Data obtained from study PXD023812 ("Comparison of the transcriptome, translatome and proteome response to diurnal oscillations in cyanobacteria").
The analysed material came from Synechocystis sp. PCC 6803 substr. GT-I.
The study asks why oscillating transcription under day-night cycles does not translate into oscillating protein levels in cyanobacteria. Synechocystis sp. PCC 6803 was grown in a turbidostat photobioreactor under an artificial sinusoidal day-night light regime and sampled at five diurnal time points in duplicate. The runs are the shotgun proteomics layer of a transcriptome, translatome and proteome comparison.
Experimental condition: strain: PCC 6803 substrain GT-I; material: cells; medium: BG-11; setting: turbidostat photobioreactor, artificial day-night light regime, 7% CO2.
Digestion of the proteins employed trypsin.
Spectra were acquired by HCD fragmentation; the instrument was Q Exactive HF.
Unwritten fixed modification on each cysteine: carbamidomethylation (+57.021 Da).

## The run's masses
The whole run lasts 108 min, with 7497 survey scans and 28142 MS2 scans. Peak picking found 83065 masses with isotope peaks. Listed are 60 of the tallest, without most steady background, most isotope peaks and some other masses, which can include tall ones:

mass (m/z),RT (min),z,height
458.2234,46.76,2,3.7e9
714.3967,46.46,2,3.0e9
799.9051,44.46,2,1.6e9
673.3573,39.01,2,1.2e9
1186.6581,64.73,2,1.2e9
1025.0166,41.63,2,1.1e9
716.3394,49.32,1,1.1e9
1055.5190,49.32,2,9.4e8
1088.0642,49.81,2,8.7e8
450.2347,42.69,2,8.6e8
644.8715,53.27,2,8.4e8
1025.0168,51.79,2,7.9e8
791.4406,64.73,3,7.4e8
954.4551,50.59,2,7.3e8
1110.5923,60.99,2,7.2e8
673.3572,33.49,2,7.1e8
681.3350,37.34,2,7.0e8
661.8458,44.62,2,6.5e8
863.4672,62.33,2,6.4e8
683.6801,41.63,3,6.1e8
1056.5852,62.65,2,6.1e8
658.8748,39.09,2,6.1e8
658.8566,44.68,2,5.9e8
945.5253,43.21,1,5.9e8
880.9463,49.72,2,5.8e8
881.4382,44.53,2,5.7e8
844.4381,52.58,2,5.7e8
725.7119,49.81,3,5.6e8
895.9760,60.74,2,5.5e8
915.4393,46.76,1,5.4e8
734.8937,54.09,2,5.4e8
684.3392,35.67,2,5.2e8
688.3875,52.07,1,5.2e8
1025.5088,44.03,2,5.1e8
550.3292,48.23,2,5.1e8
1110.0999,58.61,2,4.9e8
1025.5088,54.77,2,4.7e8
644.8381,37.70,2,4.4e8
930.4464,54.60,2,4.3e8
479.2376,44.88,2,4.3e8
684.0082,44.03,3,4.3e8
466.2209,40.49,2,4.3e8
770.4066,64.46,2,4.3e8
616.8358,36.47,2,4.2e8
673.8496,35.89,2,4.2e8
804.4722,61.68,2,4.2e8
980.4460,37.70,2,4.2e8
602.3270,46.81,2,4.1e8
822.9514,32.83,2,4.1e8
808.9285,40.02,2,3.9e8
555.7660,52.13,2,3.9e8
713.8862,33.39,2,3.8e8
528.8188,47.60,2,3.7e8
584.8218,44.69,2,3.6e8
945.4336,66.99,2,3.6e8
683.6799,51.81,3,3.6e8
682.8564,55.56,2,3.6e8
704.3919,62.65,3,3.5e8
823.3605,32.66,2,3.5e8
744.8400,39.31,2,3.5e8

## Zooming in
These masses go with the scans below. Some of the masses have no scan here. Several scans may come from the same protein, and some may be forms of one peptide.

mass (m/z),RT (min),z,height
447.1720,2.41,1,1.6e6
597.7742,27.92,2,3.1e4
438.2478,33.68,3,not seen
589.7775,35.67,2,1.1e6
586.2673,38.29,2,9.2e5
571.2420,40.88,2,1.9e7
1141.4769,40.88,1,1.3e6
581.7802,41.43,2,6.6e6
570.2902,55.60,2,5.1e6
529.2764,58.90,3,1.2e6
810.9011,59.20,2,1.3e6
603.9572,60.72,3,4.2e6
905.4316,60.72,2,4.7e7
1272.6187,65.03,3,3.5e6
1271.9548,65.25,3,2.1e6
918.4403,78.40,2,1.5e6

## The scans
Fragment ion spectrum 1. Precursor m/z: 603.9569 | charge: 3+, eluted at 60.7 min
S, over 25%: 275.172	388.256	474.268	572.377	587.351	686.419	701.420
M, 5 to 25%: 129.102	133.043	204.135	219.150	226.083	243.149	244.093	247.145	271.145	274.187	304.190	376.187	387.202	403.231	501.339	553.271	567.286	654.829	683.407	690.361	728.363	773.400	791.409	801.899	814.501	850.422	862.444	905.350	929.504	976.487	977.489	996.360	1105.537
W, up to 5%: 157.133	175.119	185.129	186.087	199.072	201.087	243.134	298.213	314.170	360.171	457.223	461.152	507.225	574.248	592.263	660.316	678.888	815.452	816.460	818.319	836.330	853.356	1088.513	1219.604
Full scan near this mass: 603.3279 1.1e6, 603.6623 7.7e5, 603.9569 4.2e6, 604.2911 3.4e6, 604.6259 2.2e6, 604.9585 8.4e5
Ranked matches:
* VFESEEDCLEAILAGK: 99%
From: Dihydroxy-acid dehydratase (ilvD, P74689)
Ion assignments:
mz,ion
701.420,y7+
572.377,y6+
275.172,y3+
388.256,y4+
219.150,a2+
204.135,y2+
814.501,y8+
247.145,b2+
501.339,y5+
133.043,immonium C(cam)
376.187,b3+
129.102,y1-H2O+
683.407,y7-H2O+
996.360,b8+
836.330,b7+
314.170,int(LEA)
461.152,int(SEED)
592.263,b5+
298.213,int(AIL)
574.248,b5-H2O+
818.319,b7-H2O+

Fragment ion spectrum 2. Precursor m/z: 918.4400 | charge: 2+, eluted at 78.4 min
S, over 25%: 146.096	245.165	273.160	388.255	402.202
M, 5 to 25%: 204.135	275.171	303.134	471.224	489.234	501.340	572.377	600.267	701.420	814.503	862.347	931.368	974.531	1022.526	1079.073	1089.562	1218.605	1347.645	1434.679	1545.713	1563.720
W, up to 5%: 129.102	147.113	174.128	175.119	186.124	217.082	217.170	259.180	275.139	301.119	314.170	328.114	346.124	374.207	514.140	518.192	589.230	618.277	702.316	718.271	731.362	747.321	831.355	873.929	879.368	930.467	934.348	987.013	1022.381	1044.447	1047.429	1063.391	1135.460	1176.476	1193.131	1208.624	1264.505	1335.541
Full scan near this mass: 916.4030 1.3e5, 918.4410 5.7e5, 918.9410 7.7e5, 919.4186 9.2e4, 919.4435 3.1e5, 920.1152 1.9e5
Relative to scan 1, the neutral mass is about 26.02 Da heavier. The peaks in common include that scan's y2+, y3+, y4+, y5+, y6+, y7+ and y8+. Moved by the same mass: that scan's b2+ to 273.160, b3+ to 402.202, b5+ to 618.277, b7+ to 862.347, b8+ to 1022.381.
Ranked matches:
* [Delta:H(2)C(2)]-VFESEEDCLEAILAGK: 70%
From: Dihydroxy-acid dehydratase (ilvD, P74689), if the peptide is right
Ion assignments:
mz,ion
245.165,a2+
273.160,b2+
388.255,y4+
402.202,b3+
275.171,y3+
1434.679,y13+
1563.720,y14+
204.135,y2+
1218.605,y11+
1089.562,y10+
572.377,y6+
489.234,b4+
501.340,y5+
1347.645,y12+
701.420,y7+
862.347,b7+
974.531,y9+
600.267,b5-H2O+
471.224,b4-H2O+
1545.713,y14-H2O+
814.503,y8+
747.321,b6+
1022.381,b8+
618.277,b5+
129.102,y1-H2O+
147.113,y1+
1264.505,b10+
186.124,y2-H2O+
1135.460,b9+
374.207,a3+
328.114,int(ESE-H2O)
1335.541,b11+
346.124,int(ESE)
314.170,int(LEA)
217.082,int(ES)
518.192,int(EDCL)

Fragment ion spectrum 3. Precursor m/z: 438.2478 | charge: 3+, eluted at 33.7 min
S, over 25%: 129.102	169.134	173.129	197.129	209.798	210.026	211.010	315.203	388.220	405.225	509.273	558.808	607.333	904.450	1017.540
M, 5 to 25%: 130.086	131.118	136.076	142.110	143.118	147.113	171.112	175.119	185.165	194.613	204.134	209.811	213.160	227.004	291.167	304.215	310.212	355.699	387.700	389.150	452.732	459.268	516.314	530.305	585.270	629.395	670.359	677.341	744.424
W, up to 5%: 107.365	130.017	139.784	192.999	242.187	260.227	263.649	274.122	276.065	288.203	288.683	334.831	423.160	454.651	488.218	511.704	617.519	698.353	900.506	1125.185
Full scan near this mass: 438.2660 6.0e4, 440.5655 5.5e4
Ranked matches:
* VPVLCDLKPSGK: 99%
From: Dihydroxy-acid dehydratase (ilvD, P74689)
Ion assignments:
mz,ion
405.225,y11+++
169.134,a2+
129.102,y1-H2O+
388.220,y4+
509.273,y9++
197.129,b2+
904.450,y8+
607.333,y11++
1017.540,y9+
558.808,y10++
315.203,y6++
185.165,int(VL-CO)
452.732,y8++
389.150,int(LCD)
744.424,y7+
585.270,int(PVLCD)
130.086,y1-NH3+
310.212,int(PVL)
204.134,y2+
194.613,y4++
516.314,y5+
147.113,y1+
629.395,y6+
213.160,int(VL)
291.167,y3+
488.218,int(VLCD)
698.353,int(PVLCDL)
274.122,int(LC)
276.065,int(CD)
242.187,int(LK)

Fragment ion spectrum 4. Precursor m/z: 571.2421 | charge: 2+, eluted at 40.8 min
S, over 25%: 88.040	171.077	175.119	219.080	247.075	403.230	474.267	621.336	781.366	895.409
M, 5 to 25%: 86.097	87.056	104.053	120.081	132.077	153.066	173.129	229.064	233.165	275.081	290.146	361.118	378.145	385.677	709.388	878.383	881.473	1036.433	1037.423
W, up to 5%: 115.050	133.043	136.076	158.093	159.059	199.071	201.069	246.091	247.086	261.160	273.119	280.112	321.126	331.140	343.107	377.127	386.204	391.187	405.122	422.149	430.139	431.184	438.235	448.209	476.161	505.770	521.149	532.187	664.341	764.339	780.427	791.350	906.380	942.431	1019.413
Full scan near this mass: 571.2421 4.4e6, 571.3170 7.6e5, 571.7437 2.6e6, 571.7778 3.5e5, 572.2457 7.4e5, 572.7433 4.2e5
Ranked matches:
* DMNCFALDR: 99%
From: Inorganic pyrophosphatase (ppa, P80507)
Ion assignments:
mz,ion
219.080,a2+
621.336,y5+
474.267,y4+
895.409,y7+
781.366,y6+
175.119,y1+
88.040,a1+
403.230,y3+
247.075,b2+
878.383,y7-NH3+
290.146,y2+
87.056,immonium N
86.097,immonium L/I
120.081,immonium F
275.081,int(NC)
361.118,b3+
104.053,immonium M
229.064,b2-H2O+
521.149,b4+
422.149,int(NCF)
246.091,int(MN)
391.187,y6++
273.119,y2-NH3+
133.043,immonium C(cam)
343.107,b3-H2O+
158.093,y1-NH3+
247.086,int(NC-CO)
764.339,y6-NH3+
386.204,y3-NH3+
448.209,y7++

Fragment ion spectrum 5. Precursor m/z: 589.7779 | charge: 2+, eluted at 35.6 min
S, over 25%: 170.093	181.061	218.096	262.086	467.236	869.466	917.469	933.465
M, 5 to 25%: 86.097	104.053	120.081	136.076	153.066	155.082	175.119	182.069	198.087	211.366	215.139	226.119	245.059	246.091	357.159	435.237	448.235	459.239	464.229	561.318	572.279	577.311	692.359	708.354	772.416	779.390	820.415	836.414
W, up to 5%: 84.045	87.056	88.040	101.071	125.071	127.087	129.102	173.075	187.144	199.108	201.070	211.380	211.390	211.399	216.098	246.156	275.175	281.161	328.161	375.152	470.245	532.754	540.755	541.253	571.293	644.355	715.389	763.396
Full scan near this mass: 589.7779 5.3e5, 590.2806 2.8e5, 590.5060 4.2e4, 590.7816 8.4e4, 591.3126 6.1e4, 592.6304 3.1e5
Ranked matches:
* NMPGAM[Oxidation]IAMAR: 70%
* NMPGAMIAM[Oxidation]AR: 20%
* NM[Oxidation]PGAMIAMAR: 10%
Positional isomers that this scan does not fully resolve.
From: Dihydroxy-acid dehydratase (ilvD, P74689)
Ion assignments, assuming the first:
mz,ion
467.236,y9++
933.465,y9+
869.466,y9-CH4SO+
218.096,a2+
86.097,immonium L/I
836.414,y8+
226.119,int(PGA)
435.237,y9-CH4SO++
175.119,y1+
772.416,y8-CH4SO+
561.318,y5+
448.235,y4+
246.091,b2+
708.354,y6+
779.390,y7+
104.053,immonium M
357.159,int(MPGA)
715.389,y7-CH4SO+
246.156,y2+
644.355,y6-CH4SO+
87.056,a1+
532.754,y10++
281.161,y5++

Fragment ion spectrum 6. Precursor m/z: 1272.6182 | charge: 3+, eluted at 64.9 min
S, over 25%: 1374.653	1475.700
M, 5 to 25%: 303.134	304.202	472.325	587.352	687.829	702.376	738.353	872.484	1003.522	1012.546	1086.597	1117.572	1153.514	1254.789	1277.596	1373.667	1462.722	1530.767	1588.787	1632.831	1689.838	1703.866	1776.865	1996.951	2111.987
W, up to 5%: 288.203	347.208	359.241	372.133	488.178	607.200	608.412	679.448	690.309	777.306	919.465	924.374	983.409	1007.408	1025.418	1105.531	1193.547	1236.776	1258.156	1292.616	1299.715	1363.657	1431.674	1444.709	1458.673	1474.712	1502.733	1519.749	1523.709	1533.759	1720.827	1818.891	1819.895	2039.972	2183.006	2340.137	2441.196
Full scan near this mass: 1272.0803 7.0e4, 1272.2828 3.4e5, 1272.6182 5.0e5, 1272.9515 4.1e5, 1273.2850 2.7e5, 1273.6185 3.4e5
Ranked matches:
* AVGFGDDDFTKPIVGIANGYSTITPCNMGIN[Deamidated]DLALR via the M+2 peak: 90%
From: Dihydroxy-acid dehydratase (ilvD, P74689)
Ion assignments:
mz,ion
1374.653,y12+
1475.700,y13+
687.829,y12++
872.484,y8+
1462.722,b14+
738.353,y13++
1632.831,b16+
1588.787,y14+
1703.866,b17+
1776.865,y16+
587.352,y5+
472.325,y4+
1117.572,y10+
702.376,y6+
1153.514,b11+
1689.838,y15+
1003.522,y9+
1996.951,y18+
1277.596,y11+
1363.657,b13+
1444.709,b14-H2O+
1007.408,b10-H2O+
1519.749,b15+
1025.418,b10+
359.241,y3+
288.203,y2+
777.306,b8+
924.374,b9+
372.133,int(PCN)
1458.673,y13-NH3+

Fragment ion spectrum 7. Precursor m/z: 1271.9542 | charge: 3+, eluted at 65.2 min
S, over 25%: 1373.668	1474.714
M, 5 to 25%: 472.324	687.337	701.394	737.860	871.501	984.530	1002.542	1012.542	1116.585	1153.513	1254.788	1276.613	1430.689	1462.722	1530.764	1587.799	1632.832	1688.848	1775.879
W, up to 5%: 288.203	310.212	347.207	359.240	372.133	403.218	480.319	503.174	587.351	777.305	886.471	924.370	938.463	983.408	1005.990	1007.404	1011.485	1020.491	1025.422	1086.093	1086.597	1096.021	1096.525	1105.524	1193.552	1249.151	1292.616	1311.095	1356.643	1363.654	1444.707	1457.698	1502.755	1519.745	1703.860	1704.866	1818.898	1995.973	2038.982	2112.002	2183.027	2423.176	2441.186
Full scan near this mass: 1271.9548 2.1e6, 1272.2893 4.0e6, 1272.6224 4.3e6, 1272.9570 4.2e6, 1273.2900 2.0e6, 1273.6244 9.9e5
Ranked matches:
* AVGFGDDDFTKPIVGIAN[Deamidated]GYSTITPCNMGINDLALR: 98%
From: Dihydroxy-acid dehydratase (ilvD, P74689)
Ion assignments:
mz,ion
1373.668,y12+
1474.714,y13+
984.530,y9-H2O+
687.337,y12++
871.501,y8+
1462.722,b14+
1587.799,y14+
472.324,y4+
1775.879,y16+
737.860,y13++
701.394,y6+
1688.848,y15+
1116.585,y10+
1632.832,b16+
1002.542,y9+
1153.513,b11+
1276.613,y11+
1363.654,b13+
359.240,y3+
1818.898,b18+
1025.422,b10+
1704.866,b17+ isotope
288.203,y2+
2441.186,b24+
1356.643,y12-NH3+
1703.860,b17+
1105.524,b22-NH3++
924.370,b9+
587.351,y5+
2038.982,b20+
1457.698,y13-NH3+
1444.707,b14-H2O+
1007.404,b10-H2O+
372.133,int(PCN)
1995.973,y18+
310.212,int(PIV)
938.463,b19++
1519.745,b15+
503.174,int(PCNM)
403.218,int(STIT)
480.319,int(PIVGI)
1011.485,b20-NH3++
2423.176,b24-H2O+
777.305,b8+

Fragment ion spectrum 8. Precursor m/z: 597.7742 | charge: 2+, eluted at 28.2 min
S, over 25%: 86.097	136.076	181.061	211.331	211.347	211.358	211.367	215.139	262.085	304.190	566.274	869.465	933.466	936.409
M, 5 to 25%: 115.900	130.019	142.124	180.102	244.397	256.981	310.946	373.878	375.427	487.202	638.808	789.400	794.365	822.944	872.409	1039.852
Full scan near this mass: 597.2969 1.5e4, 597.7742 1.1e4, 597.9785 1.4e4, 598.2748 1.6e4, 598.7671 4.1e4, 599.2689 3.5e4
Ranked matches:
* NM[Oxidation]PGAM[Oxidation]IAMAR: 35%
* NM[Oxidation]PGAMIAM[Oxidation]AR: 25%
Positional isomers that this scan does not fully resolve.
From: Dihydroxy-acid dehydratase (ilvD, P74689), if the peptide is right
Ion assignments, assuming the first:
mz,ion
86.097,immonium L/I
262.085,b2+
869.465,y9-CH4SO+
933.466,y9+
487.202,b5+

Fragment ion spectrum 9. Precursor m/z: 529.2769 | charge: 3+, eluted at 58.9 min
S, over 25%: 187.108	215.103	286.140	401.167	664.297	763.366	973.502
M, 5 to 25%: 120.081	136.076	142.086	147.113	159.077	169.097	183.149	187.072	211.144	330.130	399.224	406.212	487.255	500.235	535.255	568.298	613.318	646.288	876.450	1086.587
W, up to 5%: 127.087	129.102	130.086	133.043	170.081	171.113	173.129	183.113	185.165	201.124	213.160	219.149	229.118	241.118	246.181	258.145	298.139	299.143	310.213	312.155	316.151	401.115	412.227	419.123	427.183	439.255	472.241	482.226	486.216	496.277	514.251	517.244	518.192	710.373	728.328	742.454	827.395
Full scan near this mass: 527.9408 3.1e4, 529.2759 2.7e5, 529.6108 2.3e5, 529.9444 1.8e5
Ranked matches:
* DVDAVLPLVEECVK: 99%
From: Inorganic pyrophosphatase (ppa, P80507)
Ion assignments:
mz,ion
187.108,a2+
973.502,y8+
763.366,y6+
286.140,int(VDA)
664.297,y5+
215.103,b2+
401.167,b4+
187.072,int(DA)
487.255,y8++
500.235,b5+
211.144,int(LP)
535.255,y4+
876.450,y7+
183.149,int(LP-CO)
330.130,b3+
613.318,b6+
406.212,y3+
147.113,y1+
399.224,int(DAVL)
568.298,int(PLVEE)
159.077,int(DA-CO)
646.288,y5-H2O+
1086.587,y9+
472.241,a5+
229.118,int(VE)
201.124,int(VE-CO)
185.165,int(VL-CO)
246.181,y2+
439.255,int(PLVE)
401.115,int(EEC-H2O)
419.123,int(EEC)
171.113,int(AV)
728.328,int(PLVEEC)
310.213,int(VLP)
518.192,int(VEEC)
213.160,int(VL)
133.043,immonium C(cam)
710.373,b7+
130.086,y1-NH3+
129.102,y1-H2O+
517.244,y4-H2O+
482.226,b5-H2O+

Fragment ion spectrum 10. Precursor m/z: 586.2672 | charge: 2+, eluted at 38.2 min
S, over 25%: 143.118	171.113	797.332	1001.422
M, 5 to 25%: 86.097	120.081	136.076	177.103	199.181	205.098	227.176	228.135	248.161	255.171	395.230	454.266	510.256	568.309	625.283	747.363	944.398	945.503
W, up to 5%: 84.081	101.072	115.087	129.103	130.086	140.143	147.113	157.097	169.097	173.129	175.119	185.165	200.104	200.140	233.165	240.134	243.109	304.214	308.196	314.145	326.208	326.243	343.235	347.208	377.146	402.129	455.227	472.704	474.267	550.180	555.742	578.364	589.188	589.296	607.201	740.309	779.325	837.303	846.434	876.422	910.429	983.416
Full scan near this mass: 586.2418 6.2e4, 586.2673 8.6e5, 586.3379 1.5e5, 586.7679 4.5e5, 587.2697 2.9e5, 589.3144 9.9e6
Ranked matches:
* AVGFGDDDFTK: 99%
From: Dihydroxy-acid dehydratase (ilvD, P74689)
Ion assignments:
mz,ion
143.118,a2+
1001.422,y9+
171.113,b2+
797.332,y7+
120.081,immonium F
177.103,int(GF-CO)
228.135,b3+
395.230,y3+
625.283,y5+
944.398,y8+
510.256,y4+
248.161,y2+
205.098,int(GF)
147.113,y1+
472.704,y8++
740.309,y6+
129.103,y1-H2O+
983.416,y9-H2O+
157.097,int(VG)
84.081,immonium K-NH3
130.086,y1-NH3+
779.325,y7-H2O+
200.140,a3+
377.146,int(GFGD)

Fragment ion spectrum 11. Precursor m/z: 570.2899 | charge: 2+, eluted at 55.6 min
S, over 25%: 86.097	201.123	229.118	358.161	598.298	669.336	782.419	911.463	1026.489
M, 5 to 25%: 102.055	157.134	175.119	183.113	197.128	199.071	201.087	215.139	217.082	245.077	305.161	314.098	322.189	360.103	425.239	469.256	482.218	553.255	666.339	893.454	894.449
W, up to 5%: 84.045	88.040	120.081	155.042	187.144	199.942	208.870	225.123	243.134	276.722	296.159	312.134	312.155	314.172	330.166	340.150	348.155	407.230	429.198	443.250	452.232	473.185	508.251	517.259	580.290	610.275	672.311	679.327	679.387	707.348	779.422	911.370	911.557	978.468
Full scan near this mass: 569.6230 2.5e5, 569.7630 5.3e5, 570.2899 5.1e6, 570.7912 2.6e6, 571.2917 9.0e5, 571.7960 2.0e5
Ranked matches:
* LDEIAEFFR: 99%
From: Inorganic pyrophosphatase (ppa, P80507)
Ion assignments:
mz,ion
669.336,y5+
86.097,immonium L/I
229.118,b2+
358.161,b3+
782.419,y6+
911.463,y7+
1026.489,y8+
201.123,a2+
598.298,y4+
469.256,y3+
245.077,int(DE)
175.119,y1+
215.139,int(EI-CO)
102.055,immonium E
322.189,y2+
217.082,int(DE-CO)
201.087,int(AE)
893.454,y7-H2O+
305.161,y2-NH3+
330.166,a3+
120.081,immonium F
340.150,b3-H2O+
84.045,immonium E-H2O
243.134,int(EI)
225.123,int(EI-H2O)
429.198,int(DEIA)
452.232,y3-NH3+
348.155,int(AEF)
296.159,int(EIA-H2O)
580.290,y4-H2O+
314.172,int(EIA)
88.040,immonium D

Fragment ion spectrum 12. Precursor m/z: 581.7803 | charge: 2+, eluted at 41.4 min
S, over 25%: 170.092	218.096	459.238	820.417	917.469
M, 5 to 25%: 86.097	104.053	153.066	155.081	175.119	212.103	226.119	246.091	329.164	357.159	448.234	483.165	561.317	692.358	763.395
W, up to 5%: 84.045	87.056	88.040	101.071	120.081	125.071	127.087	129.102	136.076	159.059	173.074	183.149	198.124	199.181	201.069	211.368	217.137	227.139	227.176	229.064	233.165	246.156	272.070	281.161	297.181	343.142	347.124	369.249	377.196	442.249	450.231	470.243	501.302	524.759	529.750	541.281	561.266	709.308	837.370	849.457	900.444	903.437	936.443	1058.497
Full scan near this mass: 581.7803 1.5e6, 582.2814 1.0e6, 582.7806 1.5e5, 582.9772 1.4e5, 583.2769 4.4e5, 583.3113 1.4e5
Ranked matches:
* NMPGAMIAMAR: 99%
From: Dihydroxy-acid dehydratase (ilvD, P74689)
Ion assignments:
mz,ion
917.469,y9+
459.238,y9++
218.096,a2+
820.417,y8+
448.234,y4+
226.119,int(PGA)
561.317,y5+
692.358,y6+
155.081,int(PG)
763.395,y7+
357.159,int(MPGA)
86.097,immonium L/I
104.053,immonium M
246.091,b2+
175.119,y1+
470.243,int(PGAMI)
377.196,y3+
281.161,y5++
127.087,int(PG-CO)
229.064,b2-NH3+
246.156,y2+
900.444,y9-NH3+
541.281,int(PGAMIA)
87.056,a1+
343.142,b3+
524.759,y10++

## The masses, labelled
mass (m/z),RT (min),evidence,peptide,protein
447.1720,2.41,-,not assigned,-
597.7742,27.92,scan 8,NM[Oxidation]PGAM[Oxidation]IAMAR (only a guess),"ilvD, if the peptide is right"
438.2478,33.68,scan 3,VPVLCDLKPSGK,ilvD
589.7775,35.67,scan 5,NMPGAM[Oxidation]IAMAR (site uncertain),ilvD
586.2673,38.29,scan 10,AVGFGDDDFTK,ilvD
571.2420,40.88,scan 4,DMNCFALDR,ppa
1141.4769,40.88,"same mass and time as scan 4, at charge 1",DMNCFALDR,ppa
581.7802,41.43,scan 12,NMPGAMIAMAR,ilvD
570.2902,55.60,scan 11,LDEIAEFFR,ppa
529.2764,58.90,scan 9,DVDAVLPLVEECVK,ppa
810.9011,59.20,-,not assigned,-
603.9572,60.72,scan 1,VFESEEDCLEAILAGK,ilvD
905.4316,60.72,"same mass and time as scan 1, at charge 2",VFESEEDCLEAILAGK,ilvD
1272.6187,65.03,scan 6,AVGFGDDDFTKPIVGIANGYSTITPCNMGIN[Deamidated]DLALR via the M+2 peak,ilvD
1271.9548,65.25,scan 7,AVGFGDDDFTKPIVGIAN[Deamidated]GYSTITPCNMGINDLALR,ilvD
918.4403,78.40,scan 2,[Delta:H(2)C(2)]-VFESEEDCLEAILAGK (uncertain),"ilvD, if the peptide is right"

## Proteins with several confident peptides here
- Scans 1, 3, 5, 6, 7, 10 and 12: 5 peptides of Dihydroxy-acid dehydratase (ilvD, P74689). These scans cover residues 25-60, 126-136, 301-312 and 410-425 of its 561 residues. Scans 2 and 8 may belong here too.
- Scans 4, 9 and 11: 3 peptides of Inorganic pyrophosphatase (ppa, P80507). These scans cover residues 34-42, 128-136 and 153-166 of its 169 residues.